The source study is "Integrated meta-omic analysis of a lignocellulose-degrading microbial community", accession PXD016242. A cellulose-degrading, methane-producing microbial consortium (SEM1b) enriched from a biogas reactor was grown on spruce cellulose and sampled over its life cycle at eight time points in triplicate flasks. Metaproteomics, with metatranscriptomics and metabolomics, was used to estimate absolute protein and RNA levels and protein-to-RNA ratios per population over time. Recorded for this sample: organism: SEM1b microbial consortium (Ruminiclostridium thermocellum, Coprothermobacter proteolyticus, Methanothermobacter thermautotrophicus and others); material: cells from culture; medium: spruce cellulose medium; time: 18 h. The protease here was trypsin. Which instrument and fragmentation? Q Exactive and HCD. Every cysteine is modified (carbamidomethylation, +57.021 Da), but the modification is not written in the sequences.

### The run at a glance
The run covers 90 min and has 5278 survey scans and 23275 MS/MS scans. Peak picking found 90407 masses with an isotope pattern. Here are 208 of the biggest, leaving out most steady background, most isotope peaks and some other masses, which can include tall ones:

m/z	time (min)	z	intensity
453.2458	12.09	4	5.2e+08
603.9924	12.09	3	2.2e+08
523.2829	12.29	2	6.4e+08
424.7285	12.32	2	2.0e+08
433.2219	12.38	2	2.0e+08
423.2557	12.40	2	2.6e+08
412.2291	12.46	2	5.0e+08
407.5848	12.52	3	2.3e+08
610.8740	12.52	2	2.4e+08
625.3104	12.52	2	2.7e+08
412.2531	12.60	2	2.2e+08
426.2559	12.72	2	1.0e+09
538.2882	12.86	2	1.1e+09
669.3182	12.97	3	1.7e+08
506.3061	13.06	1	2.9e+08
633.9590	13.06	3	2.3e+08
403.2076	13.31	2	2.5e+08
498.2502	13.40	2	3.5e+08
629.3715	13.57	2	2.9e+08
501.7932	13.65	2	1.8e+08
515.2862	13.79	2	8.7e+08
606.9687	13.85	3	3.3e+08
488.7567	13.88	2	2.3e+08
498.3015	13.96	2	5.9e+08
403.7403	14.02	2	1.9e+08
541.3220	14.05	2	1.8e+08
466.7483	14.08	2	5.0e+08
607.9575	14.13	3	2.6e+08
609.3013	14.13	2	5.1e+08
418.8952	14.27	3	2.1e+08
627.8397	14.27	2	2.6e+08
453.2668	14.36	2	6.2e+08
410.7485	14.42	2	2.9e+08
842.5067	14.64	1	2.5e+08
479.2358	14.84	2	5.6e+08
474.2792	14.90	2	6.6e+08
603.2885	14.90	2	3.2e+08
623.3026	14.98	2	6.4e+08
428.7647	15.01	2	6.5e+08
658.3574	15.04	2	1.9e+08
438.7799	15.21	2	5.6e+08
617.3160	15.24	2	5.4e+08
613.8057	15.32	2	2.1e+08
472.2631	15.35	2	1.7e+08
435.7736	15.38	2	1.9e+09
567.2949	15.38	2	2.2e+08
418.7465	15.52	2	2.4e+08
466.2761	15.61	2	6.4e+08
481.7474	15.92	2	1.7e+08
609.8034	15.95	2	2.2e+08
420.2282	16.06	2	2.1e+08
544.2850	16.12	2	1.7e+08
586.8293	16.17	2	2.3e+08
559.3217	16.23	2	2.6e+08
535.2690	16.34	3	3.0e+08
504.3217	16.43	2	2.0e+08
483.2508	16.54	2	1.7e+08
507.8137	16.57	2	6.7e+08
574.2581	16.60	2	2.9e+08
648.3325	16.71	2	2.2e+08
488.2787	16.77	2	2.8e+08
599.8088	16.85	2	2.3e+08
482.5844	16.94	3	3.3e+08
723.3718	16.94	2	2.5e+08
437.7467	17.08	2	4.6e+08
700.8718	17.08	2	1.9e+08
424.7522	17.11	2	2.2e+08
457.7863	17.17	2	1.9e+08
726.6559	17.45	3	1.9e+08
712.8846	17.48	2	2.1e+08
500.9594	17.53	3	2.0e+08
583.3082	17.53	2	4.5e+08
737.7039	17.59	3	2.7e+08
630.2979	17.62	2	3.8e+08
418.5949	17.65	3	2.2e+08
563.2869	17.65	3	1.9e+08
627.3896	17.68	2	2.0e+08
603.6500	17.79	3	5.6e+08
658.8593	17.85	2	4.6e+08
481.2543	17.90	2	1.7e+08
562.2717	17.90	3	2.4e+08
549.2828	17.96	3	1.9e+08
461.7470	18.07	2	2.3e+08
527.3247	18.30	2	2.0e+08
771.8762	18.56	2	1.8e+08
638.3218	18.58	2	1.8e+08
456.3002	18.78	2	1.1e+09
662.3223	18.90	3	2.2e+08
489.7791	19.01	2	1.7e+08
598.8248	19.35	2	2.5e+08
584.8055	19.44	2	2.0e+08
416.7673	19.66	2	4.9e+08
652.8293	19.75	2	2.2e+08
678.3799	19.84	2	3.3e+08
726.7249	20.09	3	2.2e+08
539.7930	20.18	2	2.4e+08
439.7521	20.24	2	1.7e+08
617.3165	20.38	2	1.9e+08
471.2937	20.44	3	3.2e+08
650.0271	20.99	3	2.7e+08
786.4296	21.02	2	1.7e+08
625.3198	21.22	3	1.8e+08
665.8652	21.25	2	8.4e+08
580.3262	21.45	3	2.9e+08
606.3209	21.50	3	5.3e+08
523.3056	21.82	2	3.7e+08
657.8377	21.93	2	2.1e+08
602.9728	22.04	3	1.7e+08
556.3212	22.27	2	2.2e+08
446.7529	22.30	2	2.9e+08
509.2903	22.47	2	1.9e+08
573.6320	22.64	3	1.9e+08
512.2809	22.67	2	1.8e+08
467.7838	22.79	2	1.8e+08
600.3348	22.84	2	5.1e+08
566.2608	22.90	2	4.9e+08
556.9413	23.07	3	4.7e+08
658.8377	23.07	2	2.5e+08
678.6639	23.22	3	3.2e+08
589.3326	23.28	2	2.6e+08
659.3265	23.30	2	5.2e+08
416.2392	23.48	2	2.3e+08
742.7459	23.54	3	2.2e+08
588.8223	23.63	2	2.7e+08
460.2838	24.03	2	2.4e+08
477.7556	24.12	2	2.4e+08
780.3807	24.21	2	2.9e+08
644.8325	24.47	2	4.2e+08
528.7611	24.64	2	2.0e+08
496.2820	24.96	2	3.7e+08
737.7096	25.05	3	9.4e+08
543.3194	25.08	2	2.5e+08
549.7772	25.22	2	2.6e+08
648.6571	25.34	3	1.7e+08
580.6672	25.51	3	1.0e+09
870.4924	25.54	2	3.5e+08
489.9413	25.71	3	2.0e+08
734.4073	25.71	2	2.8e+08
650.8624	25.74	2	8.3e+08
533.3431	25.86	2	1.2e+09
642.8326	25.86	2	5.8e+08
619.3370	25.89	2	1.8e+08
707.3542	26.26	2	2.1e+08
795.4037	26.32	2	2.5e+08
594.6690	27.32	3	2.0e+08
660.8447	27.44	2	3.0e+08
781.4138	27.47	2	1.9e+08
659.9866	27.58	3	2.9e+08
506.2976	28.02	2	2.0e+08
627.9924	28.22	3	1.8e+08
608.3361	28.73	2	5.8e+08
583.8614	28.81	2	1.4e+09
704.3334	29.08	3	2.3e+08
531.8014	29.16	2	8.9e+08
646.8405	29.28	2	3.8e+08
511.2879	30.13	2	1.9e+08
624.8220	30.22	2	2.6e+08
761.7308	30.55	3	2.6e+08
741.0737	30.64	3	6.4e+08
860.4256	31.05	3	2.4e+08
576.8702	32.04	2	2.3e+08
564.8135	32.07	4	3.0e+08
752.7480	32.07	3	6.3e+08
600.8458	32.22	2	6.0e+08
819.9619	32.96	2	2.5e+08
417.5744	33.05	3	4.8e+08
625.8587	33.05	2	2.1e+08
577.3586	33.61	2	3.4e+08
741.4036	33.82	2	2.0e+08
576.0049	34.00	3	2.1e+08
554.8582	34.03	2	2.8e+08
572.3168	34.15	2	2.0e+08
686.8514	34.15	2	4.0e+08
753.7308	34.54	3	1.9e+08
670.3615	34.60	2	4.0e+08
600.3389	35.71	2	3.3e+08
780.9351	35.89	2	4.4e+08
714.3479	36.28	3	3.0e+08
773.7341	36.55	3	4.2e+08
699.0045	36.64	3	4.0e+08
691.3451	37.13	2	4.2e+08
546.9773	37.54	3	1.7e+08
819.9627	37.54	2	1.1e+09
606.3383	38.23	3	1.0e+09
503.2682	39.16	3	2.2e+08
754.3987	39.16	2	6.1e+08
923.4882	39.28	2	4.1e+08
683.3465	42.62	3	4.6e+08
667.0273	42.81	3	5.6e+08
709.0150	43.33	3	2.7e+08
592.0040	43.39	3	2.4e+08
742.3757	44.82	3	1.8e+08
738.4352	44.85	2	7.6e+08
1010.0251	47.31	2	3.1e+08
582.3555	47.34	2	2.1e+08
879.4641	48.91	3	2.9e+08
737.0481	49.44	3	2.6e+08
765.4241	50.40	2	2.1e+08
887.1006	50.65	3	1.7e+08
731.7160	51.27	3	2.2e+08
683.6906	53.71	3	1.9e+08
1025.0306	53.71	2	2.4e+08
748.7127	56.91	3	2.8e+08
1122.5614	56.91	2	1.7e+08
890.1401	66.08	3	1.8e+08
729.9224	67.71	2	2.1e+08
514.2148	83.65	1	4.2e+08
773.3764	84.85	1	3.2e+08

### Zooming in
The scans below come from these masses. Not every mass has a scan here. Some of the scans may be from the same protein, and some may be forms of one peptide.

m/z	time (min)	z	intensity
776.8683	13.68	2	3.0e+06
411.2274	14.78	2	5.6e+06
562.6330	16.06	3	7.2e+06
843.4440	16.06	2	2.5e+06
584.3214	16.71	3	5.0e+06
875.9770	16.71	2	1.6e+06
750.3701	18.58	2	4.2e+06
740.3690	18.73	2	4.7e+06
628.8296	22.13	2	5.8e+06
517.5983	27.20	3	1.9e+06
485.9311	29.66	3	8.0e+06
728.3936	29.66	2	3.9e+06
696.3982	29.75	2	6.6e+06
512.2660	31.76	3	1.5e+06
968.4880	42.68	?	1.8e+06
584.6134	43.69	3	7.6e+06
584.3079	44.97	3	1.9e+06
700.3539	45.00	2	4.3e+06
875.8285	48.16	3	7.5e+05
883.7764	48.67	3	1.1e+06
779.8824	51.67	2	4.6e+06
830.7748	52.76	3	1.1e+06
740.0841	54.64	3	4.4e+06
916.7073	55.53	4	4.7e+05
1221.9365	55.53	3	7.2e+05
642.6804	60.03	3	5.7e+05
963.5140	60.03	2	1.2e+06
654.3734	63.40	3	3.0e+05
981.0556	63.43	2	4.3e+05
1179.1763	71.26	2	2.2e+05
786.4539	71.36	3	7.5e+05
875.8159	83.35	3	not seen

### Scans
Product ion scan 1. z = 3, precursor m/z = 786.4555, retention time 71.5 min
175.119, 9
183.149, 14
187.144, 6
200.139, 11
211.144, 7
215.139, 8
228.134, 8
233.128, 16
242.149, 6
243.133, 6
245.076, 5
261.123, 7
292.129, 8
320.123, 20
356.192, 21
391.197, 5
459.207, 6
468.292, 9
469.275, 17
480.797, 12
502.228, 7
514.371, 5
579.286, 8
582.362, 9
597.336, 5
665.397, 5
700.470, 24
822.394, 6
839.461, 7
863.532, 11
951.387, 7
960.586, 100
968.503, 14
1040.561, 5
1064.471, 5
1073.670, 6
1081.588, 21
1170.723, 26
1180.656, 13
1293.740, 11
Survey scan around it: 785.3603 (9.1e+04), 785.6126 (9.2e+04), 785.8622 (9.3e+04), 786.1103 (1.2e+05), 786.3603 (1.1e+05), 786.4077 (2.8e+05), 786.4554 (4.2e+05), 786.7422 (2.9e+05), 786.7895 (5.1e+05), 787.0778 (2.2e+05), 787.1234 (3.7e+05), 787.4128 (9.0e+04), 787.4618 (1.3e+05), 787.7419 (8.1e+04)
Fragment assignments:
175.119 → y1
514.371 → y4
700.470 → y6
863.532 → y7
960.586 → y8
480.797 → y8 2+
1073.670 → y9
1170.723 → y10
228.134 → b2
356.192 → b3
469.275 → b4
582.362 → b5
1040.561 → b9
665.397 → b6-H2O
200.139 → a2
183.149 → int PI-CO
187.144 → int IT-CO
211.144 → int PI
215.139 → int IT
233.128 → int PY-CO
242.149 → int LQ
243.133 → int LE
245.076 → int ED
261.123 → int PY
459.207 → int TLED
Leading candidate: NLQLITLEDFPIPYSVLLLR
How sure: 0.99
Runners-up: none in contention

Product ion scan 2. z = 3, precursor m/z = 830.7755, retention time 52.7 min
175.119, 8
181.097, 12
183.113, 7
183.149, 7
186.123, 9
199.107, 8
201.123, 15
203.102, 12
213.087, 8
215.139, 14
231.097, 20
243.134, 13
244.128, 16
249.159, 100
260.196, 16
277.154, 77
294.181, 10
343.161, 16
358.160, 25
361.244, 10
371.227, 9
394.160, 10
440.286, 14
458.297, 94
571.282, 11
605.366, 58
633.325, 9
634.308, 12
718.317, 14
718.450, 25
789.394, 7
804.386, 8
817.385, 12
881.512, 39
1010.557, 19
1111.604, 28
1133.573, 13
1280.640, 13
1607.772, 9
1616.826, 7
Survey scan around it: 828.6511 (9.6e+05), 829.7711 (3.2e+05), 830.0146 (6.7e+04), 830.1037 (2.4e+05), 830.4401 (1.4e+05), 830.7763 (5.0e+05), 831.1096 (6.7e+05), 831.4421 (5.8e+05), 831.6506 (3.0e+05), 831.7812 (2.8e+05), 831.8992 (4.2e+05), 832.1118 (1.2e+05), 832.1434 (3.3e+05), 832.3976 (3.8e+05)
Fragment assignments:
260.196 → y2
361.244 → y3
458.297 → y4
605.366 → y5
718.450 → y6
881.512 → y7
1010.557 → y8
1111.604 → y9
277.154 → b2
634.308 → b5
1133.573 → b9
1280.640 → b10
440.286 → y4-H2O
294.181 → y5-H2O 2+
249.159 → a2
181.097 → int PT-H2O
183.113 → int VT-H2O
199.107 → int PT
201.123 → int VT
203.102 → int TE-CO
213.087 → int TE-H2O
215.139 → int TL
231.097 → int TE
243.134 → int IE
358.160 → int IED
371.227 → int LKE
394.160 → int TEY
Leading candidate: IYIEDLKEEFVTEYIFPTLK
How sure: 0.99
Runners-up: none in contention
Likely co-fragmented peptide: DRDIAM[+15.9949]VFQNYALYPHMTVFDNMAFGLK/4 at m/z 831.65, with b5 571.282, b6 718.317, b7 817.385, y14 1607.772

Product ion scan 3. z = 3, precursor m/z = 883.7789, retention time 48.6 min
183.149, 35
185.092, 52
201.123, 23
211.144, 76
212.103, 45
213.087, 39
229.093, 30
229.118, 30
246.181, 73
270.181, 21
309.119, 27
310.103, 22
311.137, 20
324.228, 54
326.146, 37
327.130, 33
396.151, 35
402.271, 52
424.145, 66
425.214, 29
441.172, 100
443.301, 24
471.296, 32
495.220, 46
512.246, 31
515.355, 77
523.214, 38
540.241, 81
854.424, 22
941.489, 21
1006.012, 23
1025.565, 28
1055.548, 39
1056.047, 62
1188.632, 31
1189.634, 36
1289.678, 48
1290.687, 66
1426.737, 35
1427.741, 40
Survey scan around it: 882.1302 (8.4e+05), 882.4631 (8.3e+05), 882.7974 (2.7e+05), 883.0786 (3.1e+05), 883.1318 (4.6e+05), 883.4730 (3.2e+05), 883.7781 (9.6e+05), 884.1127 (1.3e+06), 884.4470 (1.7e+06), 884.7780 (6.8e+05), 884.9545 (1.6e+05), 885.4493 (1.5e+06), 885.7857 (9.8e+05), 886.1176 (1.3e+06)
Fragment assignments:
246.181 → y2
402.271 → y4
515.355 → y5
1025.565 → y9
1188.632 → y10
1289.678 → y11
1426.737 → y12
941.489 → y16 2+
1006.012 → y17 2+
1055.548 → y18 2+
213.087 → b2
327.130 → b3
441.172 → b4
540.241 → b5
309.119 → b3-H2O
310.103 → b3-NH3
424.145 → b4-NH3
523.214 → b5-NH3
185.092 → a2
512.246 → a5
201.123 → int VE-CO
212.103 → int PN
229.093 → int NN
229.118 → int VE
270.181 → int IGV
311.137 → int YF
326.146 → int PNN
425.214 → int PNNV
1056.047 → y18 2+ isotope
1189.634 → y10 isotope
1290.687 → y11 isotope
1427.741 → y12 isotope
Leading candidate: DPNNVVEIDNLHTYFFTDIGVVK
How sure: 0.99
Runners-up: none in contention

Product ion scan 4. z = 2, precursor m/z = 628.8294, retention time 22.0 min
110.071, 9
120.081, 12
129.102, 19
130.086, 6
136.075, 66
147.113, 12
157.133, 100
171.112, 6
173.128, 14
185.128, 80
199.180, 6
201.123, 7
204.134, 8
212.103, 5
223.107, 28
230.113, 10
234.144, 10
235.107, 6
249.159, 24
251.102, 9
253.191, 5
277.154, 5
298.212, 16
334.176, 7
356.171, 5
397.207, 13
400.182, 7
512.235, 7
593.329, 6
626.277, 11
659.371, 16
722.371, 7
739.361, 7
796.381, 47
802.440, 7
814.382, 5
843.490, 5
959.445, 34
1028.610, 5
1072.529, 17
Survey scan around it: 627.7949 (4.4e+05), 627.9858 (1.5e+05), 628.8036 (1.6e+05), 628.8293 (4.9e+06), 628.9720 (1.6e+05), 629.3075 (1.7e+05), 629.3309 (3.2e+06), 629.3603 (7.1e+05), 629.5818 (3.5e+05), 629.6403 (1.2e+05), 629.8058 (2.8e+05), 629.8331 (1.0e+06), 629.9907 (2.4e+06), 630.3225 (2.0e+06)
Fragment assignments:
147.113 → y1
659.371 → y6
843.490 → y8
251.102 → b2
129.102 → y1-H2O
130.086 → y1-NH3
223.107 → a2
136.075 → Y immonium
Leading candidate: SYYALPNLSTK
How sure: 0.90
Runners-up: none in contention

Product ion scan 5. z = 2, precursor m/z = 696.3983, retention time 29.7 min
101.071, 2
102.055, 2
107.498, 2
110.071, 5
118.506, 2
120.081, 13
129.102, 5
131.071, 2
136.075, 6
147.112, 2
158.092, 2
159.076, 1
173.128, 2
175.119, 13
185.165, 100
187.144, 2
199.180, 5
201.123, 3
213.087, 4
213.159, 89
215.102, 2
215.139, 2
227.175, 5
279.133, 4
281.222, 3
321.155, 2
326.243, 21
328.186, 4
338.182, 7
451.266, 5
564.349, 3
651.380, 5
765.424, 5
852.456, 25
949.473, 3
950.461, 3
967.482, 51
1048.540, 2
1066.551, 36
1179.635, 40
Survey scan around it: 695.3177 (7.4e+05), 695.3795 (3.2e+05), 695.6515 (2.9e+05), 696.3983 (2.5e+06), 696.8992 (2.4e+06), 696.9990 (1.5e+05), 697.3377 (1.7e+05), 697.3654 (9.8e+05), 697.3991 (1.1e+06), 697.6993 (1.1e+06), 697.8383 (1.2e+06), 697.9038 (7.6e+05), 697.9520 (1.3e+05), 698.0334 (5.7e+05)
Fragment assignments:
175.119 → y1
338.182 → y2
451.266 → y3
564.349 → y4
651.380 → y5
765.424 → y6
852.456 → y7
967.482 → y8
1066.551 → y9
1179.635 → y10
213.159 → b2
326.243 → b3
158.092 → y1-NH3
321.155 → y2-NH3
949.473 → y8-H2O
950.461 → y8-NH3
1048.540 → y9-H2O
185.165 → a2
173.128 → int SL-CO
199.180 → int IL-CO
201.123 → int SL
215.102 → int VD
227.175 → int IL
328.186 → int LVD
136.075 → Y immonium
Leading candidate: VILVDSNSLLYR
How sure: 0.99
Runners-up: none in contention

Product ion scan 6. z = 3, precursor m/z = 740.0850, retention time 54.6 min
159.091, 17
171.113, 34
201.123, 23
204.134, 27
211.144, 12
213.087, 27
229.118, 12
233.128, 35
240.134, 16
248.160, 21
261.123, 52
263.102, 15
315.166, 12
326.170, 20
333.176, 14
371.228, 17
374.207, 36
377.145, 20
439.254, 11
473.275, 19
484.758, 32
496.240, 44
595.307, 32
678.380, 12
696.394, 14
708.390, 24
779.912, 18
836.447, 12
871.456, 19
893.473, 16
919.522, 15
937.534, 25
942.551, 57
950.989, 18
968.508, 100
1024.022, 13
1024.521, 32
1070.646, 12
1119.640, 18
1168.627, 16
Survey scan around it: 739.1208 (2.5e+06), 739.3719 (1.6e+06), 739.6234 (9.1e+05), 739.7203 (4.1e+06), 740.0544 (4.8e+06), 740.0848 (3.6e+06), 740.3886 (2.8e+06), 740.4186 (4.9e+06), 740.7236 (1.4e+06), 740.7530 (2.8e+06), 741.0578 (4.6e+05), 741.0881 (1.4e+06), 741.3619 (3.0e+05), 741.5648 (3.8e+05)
Fragment assignments:
204.134 → y2
333.176 → y3
496.240 → y4
595.307 → y5
708.390 → y6
871.456 → y7
968.508 → y8
484.758 → y8 2+
1168.627 → y10
371.228 → b3
696.394 → b6
937.534 → b9
315.166 → y3-H2O
240.134 → b2-H2O
678.380 → b6-H2O
919.522 → b9-H2O
1119.640 → b11-H2O
171.113 → int LG
201.123 → int LS
211.144 → int LP
213.087 → int PD
229.118 → int DI
233.128 → int PY-CO
261.123 → int PY
326.170 → int LPD
374.207 → int LPY
439.254 → int LPDI
473.275 → int PYIV
Leading candidate: EKLPDILGALSLPYIVYEGK
How sure: 0.99
Runners-up: none in contention

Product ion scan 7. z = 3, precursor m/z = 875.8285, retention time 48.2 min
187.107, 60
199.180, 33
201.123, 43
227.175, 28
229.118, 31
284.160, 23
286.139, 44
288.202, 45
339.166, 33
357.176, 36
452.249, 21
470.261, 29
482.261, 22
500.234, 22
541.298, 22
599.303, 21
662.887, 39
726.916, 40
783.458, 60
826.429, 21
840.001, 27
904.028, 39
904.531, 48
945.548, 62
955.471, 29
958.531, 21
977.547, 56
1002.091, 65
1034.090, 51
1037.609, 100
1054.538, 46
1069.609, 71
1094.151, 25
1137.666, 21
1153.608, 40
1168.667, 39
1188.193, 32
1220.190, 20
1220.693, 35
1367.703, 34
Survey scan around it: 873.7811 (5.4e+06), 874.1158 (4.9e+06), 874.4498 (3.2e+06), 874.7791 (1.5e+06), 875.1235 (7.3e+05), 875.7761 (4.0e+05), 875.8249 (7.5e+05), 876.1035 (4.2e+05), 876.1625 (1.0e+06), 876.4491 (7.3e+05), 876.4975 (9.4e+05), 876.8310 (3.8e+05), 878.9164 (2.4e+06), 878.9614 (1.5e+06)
Fragment assignments:
288.202 → y2
958.531 → y9
1168.667 → y11
662.887 → y12 2+
726.916 → y13 2+
783.458 → y14 2+
840.001 → y15 2+
904.028 → y16 2+
977.547 → y17 2+
1034.090 → y18 2+
1069.609 → y19 2+
1220.190 → y22 2+
187.107 → b2
945.548 → y17-CH4SO 2+
1002.091 → y18-CH4SO 2+
1037.609 → y19-CH4SO 2+
1188.193 → y22-CH4SO 2+
357.176 → b4-H2O
470.261 → b5-H2O
541.298 → b6-H2O
199.180 → int LL-CO
201.123 → int VT
227.175 → int LL
904.531 → y16 2+ isotope
1220.693 → y22 2+ isotope
Leading candidate: SVTSLAIM[+15.9949]QLLQRPLGQIVSGEIR
How sure: 0.99
Runners-up: none in contention

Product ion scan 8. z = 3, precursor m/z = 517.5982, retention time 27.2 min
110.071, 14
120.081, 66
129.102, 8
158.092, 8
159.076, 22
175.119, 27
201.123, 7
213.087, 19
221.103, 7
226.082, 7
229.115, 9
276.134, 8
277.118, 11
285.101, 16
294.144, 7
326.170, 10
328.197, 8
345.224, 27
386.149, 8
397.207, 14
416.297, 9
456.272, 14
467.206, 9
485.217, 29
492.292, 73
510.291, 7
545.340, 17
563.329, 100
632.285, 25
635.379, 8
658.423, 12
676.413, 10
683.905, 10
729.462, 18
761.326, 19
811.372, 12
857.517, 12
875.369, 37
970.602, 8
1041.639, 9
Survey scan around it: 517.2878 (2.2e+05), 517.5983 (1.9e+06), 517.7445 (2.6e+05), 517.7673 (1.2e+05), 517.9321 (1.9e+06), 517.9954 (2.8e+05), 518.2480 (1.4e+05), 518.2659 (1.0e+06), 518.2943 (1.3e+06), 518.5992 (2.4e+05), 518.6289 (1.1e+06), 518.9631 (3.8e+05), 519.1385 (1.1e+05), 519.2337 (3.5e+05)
Fragment assignments:
175.119 → y1
345.224 → y3
492.292 → y4
563.329 → y5
676.413 → y6
285.101 → b2
386.149 → b3
485.217 → b4
632.285 → b5
761.326 → b6
875.369 → b7
158.092 → y1-NH3
328.197 → y3-NH3
221.103 → b2-CH4SO
467.206 → b4-H2O
811.372 → b7-CH4SO
201.123 → int TV
276.134 → int AFG
277.118 → int FE
110.071 → H immonium
120.081 → F immonium
Leading candidate: HM[+15.9949]TVFENIAFGLR
How sure: 0.99
Runners-up: none in contention
Likely co-fragmented peptide: DAPDIALQAIELRK/3 at m/z 518.29, with y3 416.297, y4 545.340, y5 658.423, y6 729.462, y7 857.517, y8 970.602, y9 1041.639

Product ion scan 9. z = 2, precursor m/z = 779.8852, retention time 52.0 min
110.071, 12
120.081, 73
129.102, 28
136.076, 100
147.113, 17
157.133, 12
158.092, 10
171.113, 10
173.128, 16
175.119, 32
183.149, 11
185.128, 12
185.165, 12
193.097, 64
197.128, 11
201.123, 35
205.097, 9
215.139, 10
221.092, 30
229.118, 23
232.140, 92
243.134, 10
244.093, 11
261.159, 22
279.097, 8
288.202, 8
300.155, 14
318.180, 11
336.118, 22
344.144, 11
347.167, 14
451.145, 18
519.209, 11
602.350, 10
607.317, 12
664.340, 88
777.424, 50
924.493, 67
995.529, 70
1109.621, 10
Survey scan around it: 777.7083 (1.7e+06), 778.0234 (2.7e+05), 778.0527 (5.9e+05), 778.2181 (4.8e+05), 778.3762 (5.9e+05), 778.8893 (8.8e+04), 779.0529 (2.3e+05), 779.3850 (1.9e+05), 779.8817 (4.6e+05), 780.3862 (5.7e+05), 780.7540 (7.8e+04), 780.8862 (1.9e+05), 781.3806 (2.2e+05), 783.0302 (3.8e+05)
Fragment assignments: none
Leading candidate: unidentified

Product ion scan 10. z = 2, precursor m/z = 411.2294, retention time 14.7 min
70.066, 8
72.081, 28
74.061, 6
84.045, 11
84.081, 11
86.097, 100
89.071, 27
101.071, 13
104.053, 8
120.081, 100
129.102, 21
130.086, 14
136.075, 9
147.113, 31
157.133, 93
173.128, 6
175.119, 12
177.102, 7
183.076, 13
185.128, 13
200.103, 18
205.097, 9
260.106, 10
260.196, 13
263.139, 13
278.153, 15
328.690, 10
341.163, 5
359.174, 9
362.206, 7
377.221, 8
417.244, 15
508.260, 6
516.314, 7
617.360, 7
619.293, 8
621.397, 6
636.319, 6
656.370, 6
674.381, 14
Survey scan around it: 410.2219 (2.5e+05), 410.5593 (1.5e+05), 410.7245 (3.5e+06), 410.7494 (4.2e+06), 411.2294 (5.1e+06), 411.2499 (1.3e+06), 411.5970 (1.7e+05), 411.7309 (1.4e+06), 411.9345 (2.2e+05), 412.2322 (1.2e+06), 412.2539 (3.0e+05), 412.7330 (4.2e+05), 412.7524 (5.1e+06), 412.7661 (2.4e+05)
Fragment assignments:
175.119 → y1
417.244 → y3
516.314 → y4
617.360 → y5
674.381 → y6
205.097 → b2
656.370 → y6-H2O
328.690 → y6-H2O 2+
177.102 → a2
278.153 → a3
72.081 → V immonium
74.061 → T immonium
84.045 → E-H2O immonium
86.097 → L/I immonium
120.081 → F immonium
Leading candidate: FGTVLER
How sure: 0.99
Runners-up: none in contention

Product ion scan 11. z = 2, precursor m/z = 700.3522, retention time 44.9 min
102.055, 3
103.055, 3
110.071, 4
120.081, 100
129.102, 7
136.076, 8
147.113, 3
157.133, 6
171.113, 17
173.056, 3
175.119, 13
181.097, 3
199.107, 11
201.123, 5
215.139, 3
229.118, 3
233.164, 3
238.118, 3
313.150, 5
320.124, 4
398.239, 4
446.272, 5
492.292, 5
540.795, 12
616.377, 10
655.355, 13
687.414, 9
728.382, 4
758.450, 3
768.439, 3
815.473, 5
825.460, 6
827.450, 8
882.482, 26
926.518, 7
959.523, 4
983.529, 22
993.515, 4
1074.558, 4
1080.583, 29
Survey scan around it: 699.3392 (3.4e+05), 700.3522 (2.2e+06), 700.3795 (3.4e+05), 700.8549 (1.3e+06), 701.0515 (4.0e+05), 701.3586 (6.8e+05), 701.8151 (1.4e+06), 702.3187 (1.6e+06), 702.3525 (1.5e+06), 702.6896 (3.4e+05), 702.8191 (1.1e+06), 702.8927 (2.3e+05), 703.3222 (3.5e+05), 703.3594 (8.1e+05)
Fragment assignments:
175.119 → y1
492.292 → y4
655.355 → y5
768.439 → y6
825.460 → y7
882.482 → y8
983.529 → y9
1080.583 → y10
540.795 → y10 2+
173.056 → b2
320.124 → b3
171.113 → int GI
181.097 → int PT-H2O
199.107 → int PT
313.150 → int PTGG
120.081 → F immonium
136.076 → Y immonium
Leading candidate: DGFPTGGIYGFLR
How sure: 0.99
Runners-up: none in contention

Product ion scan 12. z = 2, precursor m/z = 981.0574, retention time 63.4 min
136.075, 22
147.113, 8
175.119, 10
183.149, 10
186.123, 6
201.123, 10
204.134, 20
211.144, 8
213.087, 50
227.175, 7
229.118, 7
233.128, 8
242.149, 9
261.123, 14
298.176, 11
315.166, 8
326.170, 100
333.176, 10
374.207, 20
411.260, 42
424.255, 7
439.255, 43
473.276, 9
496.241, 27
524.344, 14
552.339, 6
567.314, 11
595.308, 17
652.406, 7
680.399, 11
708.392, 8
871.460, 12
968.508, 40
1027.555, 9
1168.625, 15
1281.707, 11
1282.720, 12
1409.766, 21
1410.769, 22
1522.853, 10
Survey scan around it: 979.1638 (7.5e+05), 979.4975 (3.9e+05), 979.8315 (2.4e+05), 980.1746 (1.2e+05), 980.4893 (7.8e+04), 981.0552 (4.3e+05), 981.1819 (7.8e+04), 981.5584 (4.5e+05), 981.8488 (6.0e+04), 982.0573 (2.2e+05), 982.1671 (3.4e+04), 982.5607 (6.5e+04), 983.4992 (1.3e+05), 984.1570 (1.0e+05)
Compared with scan 6, this peptide measures about 257.13 Da lighter. Shared peaks include that scan's y2, y3, y4, y5, y6, y7, y8 and y10. Shifted by that mass: that scan's b6 to 439.255 (b4 here), b9 to 680.399 (b7 here).
Fragment assignments:
147.113 → y1
204.134 → y2
333.176 → y3
496.241 → y4
595.308 → y5
708.392 → y6
871.460 → y7
968.508 → y8
1168.625 → y10
1281.707 → y11
1409.766 → y13
1522.853 → y14
211.144 → b2
326.170 → b3
439.255 → b4
552.339 → b5
680.399 → b7
186.123 → y2-H2O
315.166 → y3-H2O
183.149 → a2
298.176 → a3
411.260 → a4
524.344 → a5
652.406 → a7
201.123 → int LS
213.087 → int PD
227.175 → int IL
229.118 → int DI
233.128 → int PY-CO
242.149 → int LGA
261.123 → int PY
374.207 → int LPY
473.276 → int PYIV
567.314 → int PDILGA
136.075 → Y immonium
1282.720 → y11 isotope
1410.769 → y13 isotope
Leading candidate: LPDILGALSLPYIVYEGK
How sure: 0.99
Runners-up: none in contention

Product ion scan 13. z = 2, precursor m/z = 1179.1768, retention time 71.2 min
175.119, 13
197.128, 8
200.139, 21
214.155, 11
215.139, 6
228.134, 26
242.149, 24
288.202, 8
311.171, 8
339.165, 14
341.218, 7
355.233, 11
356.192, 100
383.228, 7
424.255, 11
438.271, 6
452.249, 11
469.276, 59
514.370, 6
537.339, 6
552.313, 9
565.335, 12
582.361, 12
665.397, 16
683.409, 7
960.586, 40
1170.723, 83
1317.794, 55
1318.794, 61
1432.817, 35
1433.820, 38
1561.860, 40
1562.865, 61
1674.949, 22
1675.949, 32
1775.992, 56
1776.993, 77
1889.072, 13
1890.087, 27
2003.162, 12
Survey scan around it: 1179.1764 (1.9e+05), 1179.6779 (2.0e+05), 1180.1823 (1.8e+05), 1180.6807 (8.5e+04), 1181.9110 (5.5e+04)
The same neutral mass as scan 1, in a different charge state and at about the same time. Shared peaks include that scan's b2, b3, b4, b5, y1, y4, y8 and y10.
Fragment assignments:
175.119 → y1
288.202 → y2
514.370 → y4
960.586 → y8
1170.723 → y10
1317.794 → y11
1432.817 → y12
1561.860 → y13
1674.949 → y14
1775.992 → y15
1889.072 → y16
228.134 → b2
356.192 → b3
469.276 → b4
582.361 → b5
683.409 → b6
339.165 → b3-NH3
452.249 → b4-NH3
565.335 → b5-NH3
665.397 → b6-H2O
200.139 → a2
197.128 → int IT-H2O
214.155 → int LQ-CO
215.139 → int IT
242.149 → int LQ
355.233 → int LQL
1318.794 → y11 isotope
1433.820 → y12 isotope
1562.865 → y13 isotope
1675.949 → y14 isotope
1776.993 → y15 isotope
1890.087 → y16 isotope
Leading candidate: NLQLITLEDFPIPYSVLLLR
How sure: 0.99
Runners-up: none in contention

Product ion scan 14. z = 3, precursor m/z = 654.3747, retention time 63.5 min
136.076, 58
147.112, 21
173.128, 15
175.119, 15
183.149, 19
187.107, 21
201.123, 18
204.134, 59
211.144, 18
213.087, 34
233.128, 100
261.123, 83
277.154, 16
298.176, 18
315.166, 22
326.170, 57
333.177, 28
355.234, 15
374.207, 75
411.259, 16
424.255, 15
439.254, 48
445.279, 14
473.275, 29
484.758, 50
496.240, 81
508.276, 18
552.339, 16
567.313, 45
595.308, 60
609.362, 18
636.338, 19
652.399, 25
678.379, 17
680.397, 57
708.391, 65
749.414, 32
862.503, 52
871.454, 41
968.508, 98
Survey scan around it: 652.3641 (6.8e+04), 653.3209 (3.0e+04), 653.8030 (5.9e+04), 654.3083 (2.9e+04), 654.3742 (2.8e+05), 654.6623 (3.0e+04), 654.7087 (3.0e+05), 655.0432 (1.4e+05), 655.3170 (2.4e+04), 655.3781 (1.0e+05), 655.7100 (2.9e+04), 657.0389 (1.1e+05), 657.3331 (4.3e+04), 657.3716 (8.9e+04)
The same neutral mass as scan 12, in a different charge state and at about the same time. The peaks in common include that scan's y1, y2, y3, y4, y5, y6, y7 and y8.
Fragment assignments:
147.112 → y1
204.134 → y2
333.177 → y3
496.240 → y4
595.308 → y5
708.391 → y6
871.454 → y7
968.508 → y8
484.758 → y8 2+
211.144 → b2
326.170 → b3
439.254 → b4
552.339 → b5
609.362 → b6
680.397 → b7
187.107 → y2-NH3
315.166 → y3-H2O
862.503 → b9-H2O
183.149 → a2
298.176 → a3
411.259 → a4
652.399 → a7
173.128 → int LS-CO
201.123 → int LS
213.087 → int PD
233.128 → int PY-CO
261.123 → int PY
277.154 → int YI
355.234 → int ILGA
374.207 → int LPY
473.275 → int PYIV
567.313 → int PDILGA
636.338 → int PYIVY
136.076 → Y immonium
Leading candidate: LPDILGALSLPYIVYEGK
How sure: 0.99
Runners-up: none in contention

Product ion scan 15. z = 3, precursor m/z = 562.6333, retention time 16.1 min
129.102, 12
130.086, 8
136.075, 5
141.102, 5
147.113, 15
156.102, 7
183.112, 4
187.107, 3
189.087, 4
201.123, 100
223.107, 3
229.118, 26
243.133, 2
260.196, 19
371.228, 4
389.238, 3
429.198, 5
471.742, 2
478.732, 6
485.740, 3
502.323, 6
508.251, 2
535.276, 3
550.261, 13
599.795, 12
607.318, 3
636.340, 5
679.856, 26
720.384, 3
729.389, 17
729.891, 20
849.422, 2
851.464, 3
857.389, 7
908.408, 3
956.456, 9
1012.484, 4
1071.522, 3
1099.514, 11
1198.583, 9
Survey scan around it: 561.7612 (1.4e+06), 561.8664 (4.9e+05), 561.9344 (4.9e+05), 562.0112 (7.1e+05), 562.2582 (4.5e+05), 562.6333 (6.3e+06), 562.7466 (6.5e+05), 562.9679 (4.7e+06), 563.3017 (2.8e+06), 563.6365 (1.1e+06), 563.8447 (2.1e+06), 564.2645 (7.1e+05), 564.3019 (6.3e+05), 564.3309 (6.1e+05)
Fragment assignments:
147.113 → y1
260.196 → y2
389.238 → y3
502.323 → y4
851.464 → y7
636.340 → y10 2+
679.856 → y11 2+
729.389 → y12 2+
229.118 → b2
535.276 → b9 2+
129.102 → y1-H2O
130.086 → y1-NH3
371.228 → y3-H2O
720.384 → y12-H2O 2+
201.123 → a2
187.107 → int VS
243.133 → int IE
508.251 → int SYTR
136.075 → Y immonium
729.891 → y12 2+ isotope
Leading candidate: DIVSYTRPHDIEIK
How sure: 0.99
Runners-up: none in contention

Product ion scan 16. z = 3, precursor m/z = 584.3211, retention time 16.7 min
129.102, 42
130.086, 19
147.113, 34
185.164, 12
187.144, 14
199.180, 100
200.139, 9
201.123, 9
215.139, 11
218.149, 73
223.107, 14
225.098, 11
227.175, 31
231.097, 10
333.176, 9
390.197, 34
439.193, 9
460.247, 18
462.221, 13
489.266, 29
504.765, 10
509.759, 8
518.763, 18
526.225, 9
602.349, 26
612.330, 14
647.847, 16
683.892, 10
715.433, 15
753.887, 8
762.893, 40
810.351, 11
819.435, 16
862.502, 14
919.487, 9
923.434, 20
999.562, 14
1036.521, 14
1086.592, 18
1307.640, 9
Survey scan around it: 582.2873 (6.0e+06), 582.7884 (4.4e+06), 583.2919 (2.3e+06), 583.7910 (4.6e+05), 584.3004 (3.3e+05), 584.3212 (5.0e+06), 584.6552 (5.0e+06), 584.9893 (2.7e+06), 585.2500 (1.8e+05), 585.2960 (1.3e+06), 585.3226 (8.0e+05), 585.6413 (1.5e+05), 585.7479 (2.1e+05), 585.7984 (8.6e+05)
Fragment assignments:
147.113 → y1
218.149 → y2
333.176 → y3
390.197 → y4
489.266 → y5
602.349 → y6
715.433 → y7
862.502 → y8
999.562 → y9
1086.592 → y10
612.330 → y11 2+
647.847 → y12 2+
762.893 → y14 2+
819.435 → y15 2+
227.175 → b2
1036.521 → b9
518.763 → b9 2+
129.102 → y1-H2O
130.086 → y1-NH3
200.139 → y2-H2O
201.123 → y2-NH3
753.887 → y14-H2O 2+
509.759 → b9-H2O 2+
199.180 → a2
187.144 → int LT-CO
215.139 → int LT
225.098 → int HS
231.097 → int TE
439.193 → int TEAH
Leading candidate: LLTEAHSHFIIVGDAK
How sure: 0.99
Runners-up: none in contention

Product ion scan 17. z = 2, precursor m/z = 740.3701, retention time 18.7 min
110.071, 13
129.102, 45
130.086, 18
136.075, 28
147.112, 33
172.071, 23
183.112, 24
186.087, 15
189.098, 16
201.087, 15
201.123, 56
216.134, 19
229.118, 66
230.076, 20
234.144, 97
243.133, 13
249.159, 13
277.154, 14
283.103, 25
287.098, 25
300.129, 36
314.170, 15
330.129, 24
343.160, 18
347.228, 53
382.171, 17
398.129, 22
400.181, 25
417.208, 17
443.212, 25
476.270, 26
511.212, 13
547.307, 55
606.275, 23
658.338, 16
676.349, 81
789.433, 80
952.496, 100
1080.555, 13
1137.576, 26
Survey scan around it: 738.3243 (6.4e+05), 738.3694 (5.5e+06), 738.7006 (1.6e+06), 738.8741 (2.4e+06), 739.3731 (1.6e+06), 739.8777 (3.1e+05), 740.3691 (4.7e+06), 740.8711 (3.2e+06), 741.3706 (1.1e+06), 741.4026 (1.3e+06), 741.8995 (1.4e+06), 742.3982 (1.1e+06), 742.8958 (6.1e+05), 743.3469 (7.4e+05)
Fragment assignments:
147.112 → y1
234.144 → y2
347.228 → y3
476.270 → y4
547.307 → y5
676.349 → y6
789.433 → y7
952.496 → y8
1080.555 → y9
1137.576 → y10
229.118 → b2
343.160 → b3
400.181 → b4
129.102 → y1-H2O
130.086 → y1-NH3
216.134 → y2-H2O
658.338 → y6-H2O
382.171 → b4-H2O
511.212 → b5-NH3
201.123 → a2
172.071 → int NG
186.087 → int GQ
201.087 → int EA
230.076 → int DN
243.133 → int IE
249.159 → int YI-CO
277.154 → int YI
287.098 → int DNG
300.129 → int NGQ
314.170 → int IEA
330.129 → int EAE
443.212 → int IEAE
136.075 → Y immonium
Leading candidate: LDNGQYIEAEISK
How sure: 0.99
Runners-up: none in contention

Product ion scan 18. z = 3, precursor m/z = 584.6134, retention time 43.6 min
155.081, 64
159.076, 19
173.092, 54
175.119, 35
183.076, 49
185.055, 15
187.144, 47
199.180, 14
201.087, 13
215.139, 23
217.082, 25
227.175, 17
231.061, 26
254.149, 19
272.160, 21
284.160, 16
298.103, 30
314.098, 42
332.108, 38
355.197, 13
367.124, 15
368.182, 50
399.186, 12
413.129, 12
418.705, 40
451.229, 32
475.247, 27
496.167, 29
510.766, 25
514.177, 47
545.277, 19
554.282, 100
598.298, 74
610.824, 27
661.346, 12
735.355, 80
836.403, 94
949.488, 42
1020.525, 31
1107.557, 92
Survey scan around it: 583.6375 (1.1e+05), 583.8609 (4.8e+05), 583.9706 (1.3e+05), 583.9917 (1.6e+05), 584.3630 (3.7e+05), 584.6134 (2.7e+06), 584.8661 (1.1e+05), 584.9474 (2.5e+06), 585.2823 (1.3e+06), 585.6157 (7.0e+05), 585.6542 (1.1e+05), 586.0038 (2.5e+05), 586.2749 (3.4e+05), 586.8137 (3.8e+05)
Fragment assignments:
175.119 → y1
451.229 → y3
598.298 → y4
735.355 → y5
368.182 → y5 2+
836.403 → y6
418.705 → y6 2+
949.488 → y7
475.247 → y7 2+
1020.525 → y8
510.766 → y8 2+
1107.557 → y9
554.282 → y9 2+
610.824 → y10 2+
661.346 → y11 2+
201.087 → b2
545.277 → y9-H2O 2+
183.076 → b2-H2O
298.103 → b3-H2O
413.129 → b4-H2O
514.177 → b5-H2O
173.092 → a2
159.076 → int SA
187.144 → int TI-CO
215.139 → int TI
217.082 → int DT
231.061 → int DD
254.149 → int ISA-H2O
272.160 → int ISA
314.098 → int DDT-H2O
332.108 → int DDT
Leading candidate: EADDTISALTHFFER
How sure: 0.99
Runners-up: none in contention

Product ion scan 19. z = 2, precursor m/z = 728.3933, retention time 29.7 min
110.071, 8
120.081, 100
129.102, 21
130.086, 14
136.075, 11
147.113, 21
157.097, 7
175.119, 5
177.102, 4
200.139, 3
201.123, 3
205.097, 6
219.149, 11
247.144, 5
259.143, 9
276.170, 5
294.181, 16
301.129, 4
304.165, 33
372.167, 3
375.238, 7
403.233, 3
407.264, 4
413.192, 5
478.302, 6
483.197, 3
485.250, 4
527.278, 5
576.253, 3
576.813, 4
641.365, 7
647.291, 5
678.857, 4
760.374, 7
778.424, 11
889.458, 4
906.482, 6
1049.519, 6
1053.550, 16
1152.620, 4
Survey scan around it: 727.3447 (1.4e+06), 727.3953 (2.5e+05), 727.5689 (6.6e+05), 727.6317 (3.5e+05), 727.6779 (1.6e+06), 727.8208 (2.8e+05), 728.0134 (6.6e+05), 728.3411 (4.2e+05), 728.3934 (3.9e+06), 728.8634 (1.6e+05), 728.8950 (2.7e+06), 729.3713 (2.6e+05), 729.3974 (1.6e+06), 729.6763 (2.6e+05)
Fragment assignments:
147.113 → y1
294.181 → y2
407.264 → y3
478.302 → y4
641.365 → y5
778.424 → y6
906.482 → y7
1053.550 → y8
527.278 → y8 2+
1152.620 → y9
576.813 → y9 2+
678.857 → y11 2+
157.097 → b2
304.165 → b3
403.233 → b4
1049.519 → b9
130.086 → y1-NH3
889.458 → y7-NH3
129.102 → a2
276.170 → a3
375.238 → a4
177.102 → int GF-CO
205.097 → int GF
219.149 → int FV-CO
247.144 → int FV
301.129 → int HY
372.167 → int HYA
413.192 → int FQH
485.250 → int HYAL
576.253 → int FQHY
110.071 → H immonium
120.081 → F immonium
136.075 → Y immonium
Leading candidate: VGFVFQHYALFK
How sure: 0.99
Runners-up: none in contention

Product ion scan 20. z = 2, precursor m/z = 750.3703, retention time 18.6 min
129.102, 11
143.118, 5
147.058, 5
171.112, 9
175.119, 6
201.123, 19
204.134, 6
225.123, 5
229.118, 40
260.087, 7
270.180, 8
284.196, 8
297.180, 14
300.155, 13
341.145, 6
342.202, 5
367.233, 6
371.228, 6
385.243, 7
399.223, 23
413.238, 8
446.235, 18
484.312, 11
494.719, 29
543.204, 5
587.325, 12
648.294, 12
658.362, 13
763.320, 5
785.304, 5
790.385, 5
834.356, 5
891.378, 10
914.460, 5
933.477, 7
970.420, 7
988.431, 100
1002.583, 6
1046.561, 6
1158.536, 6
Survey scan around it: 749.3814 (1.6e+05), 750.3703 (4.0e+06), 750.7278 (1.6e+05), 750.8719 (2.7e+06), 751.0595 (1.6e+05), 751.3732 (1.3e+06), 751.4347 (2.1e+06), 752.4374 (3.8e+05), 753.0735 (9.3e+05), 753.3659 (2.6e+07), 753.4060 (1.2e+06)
Fragment assignments:
204.134 → y2
446.235 → y5
648.294 → y7
763.320 → y8
834.356 → y9
891.378 → y10
988.431 → y11
494.719 → y11 2+
1158.536 → y13
229.118 → b2
342.202 → b3
399.223 → b4
129.102 → y1-H2O
970.420 → y11-H2O
201.123 → a2
371.228 → a4
143.118 → int LG-CO
171.112 → int LG
260.087 → int SDG
284.196 → int LGL
300.155 → int ELG
341.145 → int PGAD
413.238 → int ELGL
543.204 → int PGADSD
Leading candidate: VELGLPGADSDGGQGK
How sure: 0.99
Runners-up: none in contention

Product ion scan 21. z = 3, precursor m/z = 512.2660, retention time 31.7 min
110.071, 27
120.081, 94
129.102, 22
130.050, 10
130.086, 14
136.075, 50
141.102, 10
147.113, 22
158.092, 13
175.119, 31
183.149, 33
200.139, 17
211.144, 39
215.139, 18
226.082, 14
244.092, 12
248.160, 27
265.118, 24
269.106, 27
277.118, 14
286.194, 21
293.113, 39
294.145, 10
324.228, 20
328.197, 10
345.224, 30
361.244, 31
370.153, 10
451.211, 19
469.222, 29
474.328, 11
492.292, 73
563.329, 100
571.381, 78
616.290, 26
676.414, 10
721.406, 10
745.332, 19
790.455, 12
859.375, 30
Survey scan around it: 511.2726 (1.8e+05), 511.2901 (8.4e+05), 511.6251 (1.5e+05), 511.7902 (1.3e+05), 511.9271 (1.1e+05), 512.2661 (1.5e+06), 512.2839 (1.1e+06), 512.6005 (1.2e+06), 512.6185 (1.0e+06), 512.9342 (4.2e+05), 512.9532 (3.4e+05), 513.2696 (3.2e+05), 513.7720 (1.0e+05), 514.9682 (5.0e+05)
Compared with scan 8, this peptide measures about 16.00 Da lighter. The peaks in common include that scan's y1, y3, y4, y5 and y6. Shifted by that mass: that scan's b2 to 269.106, b3 to 370.153, b4 to 469.222, b5 to 616.290, b6 to 745.332.
Fragment assignments:
175.119 → y1
345.224 → y3
492.292 → y4
563.329 → y5
676.414 → y6
790.455 → y7
269.106 → b2
370.153 → b3
469.222 → b4
616.290 → b5
745.332 → b6
859.375 → b7
158.092 → y1-NH3
328.197 → y3-NH3
451.211 → b4-H2O
226.082 → int EN-H2O
244.092 → int EN
277.118 → int FE
110.071 → H immonium
120.081 → F immonium
Leading candidate: HMTVFENIAFGLR
How sure: 0.99
Runners-up: none in contention

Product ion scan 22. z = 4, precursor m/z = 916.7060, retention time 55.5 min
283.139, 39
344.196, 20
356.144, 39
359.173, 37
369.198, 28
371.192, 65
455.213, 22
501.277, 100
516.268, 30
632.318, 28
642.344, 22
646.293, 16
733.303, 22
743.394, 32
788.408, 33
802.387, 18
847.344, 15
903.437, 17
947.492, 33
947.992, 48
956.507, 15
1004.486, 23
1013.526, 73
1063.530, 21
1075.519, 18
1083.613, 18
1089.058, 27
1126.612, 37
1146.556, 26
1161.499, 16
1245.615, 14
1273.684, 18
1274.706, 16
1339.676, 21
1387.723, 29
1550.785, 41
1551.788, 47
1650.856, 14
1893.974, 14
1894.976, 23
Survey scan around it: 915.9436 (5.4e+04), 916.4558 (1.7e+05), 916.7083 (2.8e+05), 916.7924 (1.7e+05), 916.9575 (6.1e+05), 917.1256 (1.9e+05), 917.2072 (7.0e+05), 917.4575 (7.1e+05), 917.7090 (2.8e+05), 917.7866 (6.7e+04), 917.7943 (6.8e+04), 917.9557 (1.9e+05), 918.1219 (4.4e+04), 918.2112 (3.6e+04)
Fragment assignments:
369.198 → y3
516.268 → y4
743.394 → y6
956.507 → y8
1013.526 → y9
1126.612 → y10
1273.684 → y11
1387.723 → y12
1550.785 → y13
1893.974 → y16
947.492 → y16 2+
371.192 → b3
642.344 → b6
283.139 → int NPA
344.196 → int PFV
356.144 → int PEE
359.173 → int NPF
455.213 → int PEEV
733.303 → int PEEVYD
947.992 → y16 2+ isotope
1551.788 → y13 isotope
1894.976 → y16 isotope
Leading candidate: IEQIGTPEEVYDNPANPFVYNFLGNVNLFHGR
How sure: 0.90
Runners-up: none in contention

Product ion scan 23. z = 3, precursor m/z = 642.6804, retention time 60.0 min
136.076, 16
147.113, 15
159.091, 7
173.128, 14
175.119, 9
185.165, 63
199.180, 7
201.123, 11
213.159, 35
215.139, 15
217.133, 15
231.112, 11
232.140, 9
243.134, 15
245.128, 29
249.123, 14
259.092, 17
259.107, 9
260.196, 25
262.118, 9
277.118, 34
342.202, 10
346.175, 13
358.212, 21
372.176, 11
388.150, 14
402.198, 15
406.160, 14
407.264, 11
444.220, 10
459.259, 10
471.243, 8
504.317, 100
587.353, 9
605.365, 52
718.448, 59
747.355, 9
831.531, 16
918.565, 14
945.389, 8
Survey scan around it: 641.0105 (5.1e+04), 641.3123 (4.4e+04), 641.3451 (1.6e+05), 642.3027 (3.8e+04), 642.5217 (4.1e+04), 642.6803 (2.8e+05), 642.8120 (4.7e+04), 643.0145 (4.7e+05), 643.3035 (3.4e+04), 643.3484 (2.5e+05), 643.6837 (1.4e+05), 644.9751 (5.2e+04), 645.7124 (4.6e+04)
Fragment assignments:
147.113 → y1
260.196 → y2
407.264 → y3
504.317 → y4
605.365 → y5
718.448 → y6
831.531 → y7
918.565 → y8
213.159 → b2
342.202 → b3
471.243 → b4
747.355 → b6
587.353 → y5-H2O
185.165 → a2
173.128 → int SL-CO
201.123 → int SL
215.139 → int IT
217.133 → int PF-CO
243.134 → int LE
245.128 → int PF
249.123 → int EF-CO
259.092 → int EE
259.107 → int EF-H2O
262.118 → int FN
277.118 → int EF
346.175 → int TPF
358.212 → int PFL
372.176 → int LEE
388.150 → int EEF-H2O
406.160 → int EEF
459.259 → int ITPF
Leading candidate: VLEEFEFNSLITPFLK
How sure: 0.99
Runners-up: none in contention

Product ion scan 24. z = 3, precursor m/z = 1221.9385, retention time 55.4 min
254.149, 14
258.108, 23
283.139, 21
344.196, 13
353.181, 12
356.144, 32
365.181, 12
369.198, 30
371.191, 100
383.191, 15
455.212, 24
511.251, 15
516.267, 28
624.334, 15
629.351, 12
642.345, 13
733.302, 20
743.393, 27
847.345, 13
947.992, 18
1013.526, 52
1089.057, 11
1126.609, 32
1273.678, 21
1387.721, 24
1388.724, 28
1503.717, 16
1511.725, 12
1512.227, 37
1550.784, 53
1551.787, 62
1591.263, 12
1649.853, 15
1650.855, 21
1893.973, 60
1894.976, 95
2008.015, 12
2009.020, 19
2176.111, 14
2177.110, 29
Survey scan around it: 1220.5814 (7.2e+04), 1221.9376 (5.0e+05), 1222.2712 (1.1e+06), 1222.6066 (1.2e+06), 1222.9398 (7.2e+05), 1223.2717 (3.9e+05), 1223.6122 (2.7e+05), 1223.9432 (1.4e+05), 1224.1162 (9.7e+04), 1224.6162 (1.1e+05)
Same neutral mass as scan 22, at another charge and at about the same time. Recurring here: scan 22's y4, y6, y9, y10, y11, y12, y13 and y16.
Fragment assignments:
369.198 → y3
516.267 → y4
629.351 → y5
743.393 → y6
1013.526 → y9
1126.609 → y10
1273.678 → y11
1387.721 → y12
1550.784 → y13
1649.853 → y14
1893.973 → y16
2008.015 → y17
2176.111 → y19
1511.725 → y26 2+
371.191 → b3
642.345 → b6
353.181 → b3-H2O
624.334 → b6-H2O
258.108 → int EQ
283.139 → int NPA
344.196 → int PFV
356.144 → int PEE
455.212 → int PEEV
733.302 → int PEEVYD
1388.724 → y12 isotope
1512.227 → y26 2+ isotope
1551.787 → y13 isotope
1650.855 → y14 isotope
1894.976 → y16 isotope
2009.020 → y17 isotope
2177.110 → y19 isotope
Leading candidate: IEQIGTPEEVYDNPANPFVYNFLGNVNLFHGR
How sure: 0.90
Runners-up: none in contention

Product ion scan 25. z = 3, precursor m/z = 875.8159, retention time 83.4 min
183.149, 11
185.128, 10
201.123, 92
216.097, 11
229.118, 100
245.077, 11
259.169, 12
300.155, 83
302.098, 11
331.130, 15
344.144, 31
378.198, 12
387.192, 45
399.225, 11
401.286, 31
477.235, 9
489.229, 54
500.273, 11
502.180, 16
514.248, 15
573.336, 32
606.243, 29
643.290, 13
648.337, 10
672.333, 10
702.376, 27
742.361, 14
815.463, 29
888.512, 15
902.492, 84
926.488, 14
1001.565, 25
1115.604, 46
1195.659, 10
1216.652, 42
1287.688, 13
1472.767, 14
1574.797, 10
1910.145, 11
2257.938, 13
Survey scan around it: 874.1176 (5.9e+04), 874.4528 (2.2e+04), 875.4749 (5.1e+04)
Fragment assignments:
401.286 → y3
573.336 → y5
702.376 → y6
815.463 → y7
902.492 → y8
1001.565 → y9
1115.604 → y10
1216.652 → y11
1287.688 → y12
1472.767 → y14
229.118 → b2
300.155 → b3
399.225 → b4
514.248 → b5
643.290 → b6
742.361 → b7
926.488 → b9
201.123 → a2
185.128 → int IA
216.097 → int TN
245.077 → int DE
302.098 → int EGD
344.144 → int VDE
Leading candidate: DIAVDEVLALLNAATNVSLEGDLLR isolated at M+1
How sure: 0.99
Runners-up: none in contention

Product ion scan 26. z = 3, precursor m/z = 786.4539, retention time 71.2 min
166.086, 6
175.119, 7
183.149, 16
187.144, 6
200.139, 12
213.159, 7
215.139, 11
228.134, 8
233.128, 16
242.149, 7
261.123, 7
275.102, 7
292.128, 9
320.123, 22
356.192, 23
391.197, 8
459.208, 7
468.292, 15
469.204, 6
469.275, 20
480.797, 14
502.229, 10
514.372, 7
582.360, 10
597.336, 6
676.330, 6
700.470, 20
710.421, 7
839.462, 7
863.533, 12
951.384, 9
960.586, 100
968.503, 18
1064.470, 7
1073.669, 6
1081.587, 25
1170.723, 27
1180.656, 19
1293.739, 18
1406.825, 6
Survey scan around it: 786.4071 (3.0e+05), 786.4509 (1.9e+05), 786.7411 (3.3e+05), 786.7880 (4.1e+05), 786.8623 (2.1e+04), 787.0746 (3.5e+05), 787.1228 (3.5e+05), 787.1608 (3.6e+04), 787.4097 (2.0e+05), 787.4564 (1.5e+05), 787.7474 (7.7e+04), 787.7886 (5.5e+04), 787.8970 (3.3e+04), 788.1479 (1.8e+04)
Same neutral mass as scan 13, in a different charge state and at about the same time. Shared peaks include that scan's b2, b3, b4, b5, y1, y4, y8 and y10.
Fragment assignments:
175.119 → y1
514.372 → y4
700.470 → y6
863.533 → y7
960.586 → y8
480.797 → y8 2+
1073.669 → y9
1170.723 → y10
228.134 → b2
356.192 → b3
469.275 → b4
582.360 → b5
200.139 → a2
187.144 → int IT-CO
213.159 → int VL
215.139 → int IT
233.128 → int PY-CO
242.149 → int LQ
261.123 → int PY
459.208 → int TLED
Leading candidate: NLQLITLEDFPIPYSVLLLR
How sure: 0.99
Runners-up: none in contention

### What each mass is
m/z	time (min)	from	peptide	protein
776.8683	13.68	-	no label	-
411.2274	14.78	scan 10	FGTVLER	polA
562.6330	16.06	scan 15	DIVSYTRPHDIEIK	Sulfate ABC transporter, ATPase subunit (A3DIF7)
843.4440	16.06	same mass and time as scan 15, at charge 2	DIVSYTRPHDIEIK	Sulfate ABC transporter, ATPase subunit (A3DIF7)
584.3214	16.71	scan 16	LLTEAHSHFIIVGDAK	polA
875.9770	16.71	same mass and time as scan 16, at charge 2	LLTEAHSHFIIVGDAK	polA
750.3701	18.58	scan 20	VELGLPGADSDGGQGK	Sulfate ABC transporter, ATPase subunit (A3DIF7)
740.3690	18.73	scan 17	LDNGQYIEAEISK	Sulfate ABC transporter, ATPase subunit (A3DIF7)
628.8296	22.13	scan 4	SYYALPNLSTK	polA
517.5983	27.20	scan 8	HM[+15.9949]TVFENIAFGLR	Sulfate ABC transporter, ATPase subunit (A3DIF7)
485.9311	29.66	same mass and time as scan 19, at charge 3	VGFVFQHYALFK	Sulfate ABC transporter, ATPase subunit (A3DIF7)
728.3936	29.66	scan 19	VGFVFQHYALFK	Sulfate ABC transporter, ATPase subunit (A3DIF7)
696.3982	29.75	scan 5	VILVDSNSLLYR	polA
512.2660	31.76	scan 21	HMTVFENIAFGLR	Sulfate ABC transporter, ATPase subunit (A3DIF7)
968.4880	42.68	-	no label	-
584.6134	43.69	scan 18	EADDTISALTHFFER	polA
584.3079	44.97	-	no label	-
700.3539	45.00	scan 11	DGFPTGGIYGFLR	polA
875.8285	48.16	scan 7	SVTSLAIM[+15.9949]QLLQRPLGQIVSGEIR	appD1
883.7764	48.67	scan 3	DPNNVVEIDNLHTYFFTDIGVVK	appD1
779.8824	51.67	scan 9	no label	-
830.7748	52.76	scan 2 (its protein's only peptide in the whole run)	IYIEDLKEEFVTEYIFPTLK	argG (rests on one peptide)
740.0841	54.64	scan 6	EKLPDILGALSLPYIVYEGK	polA
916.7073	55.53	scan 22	IEQIGTPEEVYDNPANPFVYNFLGNVNLFHGR	Sulfate ABC transporter, ATPase subunit (A3DIF7)
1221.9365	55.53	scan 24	IEQIGTPEEVYDNPANPFVYNFLGNVNLFHGR	Sulfate ABC transporter, ATPase subunit (A3DIF7)
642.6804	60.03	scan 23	VLEEFEFNSLITPFLK	polA
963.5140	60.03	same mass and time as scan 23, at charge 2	VLEEFEFNSLITPFLK	polA
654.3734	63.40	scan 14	LPDILGALSLPYIVYEGK	polA
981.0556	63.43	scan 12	LPDILGALSLPYIVYEGK	polA
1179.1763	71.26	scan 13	NLQLITLEDFPIPYSVLLLR	polA
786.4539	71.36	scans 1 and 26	NLQLITLEDFPIPYSVLLLR	polA
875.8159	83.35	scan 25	DIAVDEVLALLNAATNVSLEGDLLR isolated at M+1	polA

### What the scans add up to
- Scans 1, 4, 5, 6, 10, 11, 12, 13, 14, 16, 18, 23, 25 and 26: 11 peptides of DNA polymerase I (polA, B5Y8H3, Coprothermobacter proteolyticus). These scans cover residues 4-39, 44-59, 87-121, 215-241, 250-265 and 343-367 of its 370 residues.
- Scans 3 and 7: 2 peptides of Oligopeptide transport ATP-binding protein AppD (appD1, L7VMA5, Thermoclostridium stercorarium). These scans cover residues 68-90 and 116-139 of its 400 residues.
- Scans 8, 15, 17, 19, 20, 21, 22 and 24: 6 peptides of Sulfate ABC transporter, ATPase subunit (Cthe_2534, A3DIF7, Acetivibrio thermocellus). These scans cover residues 76-100, 215-246, 252-281 and 311-323 of its 354 residues.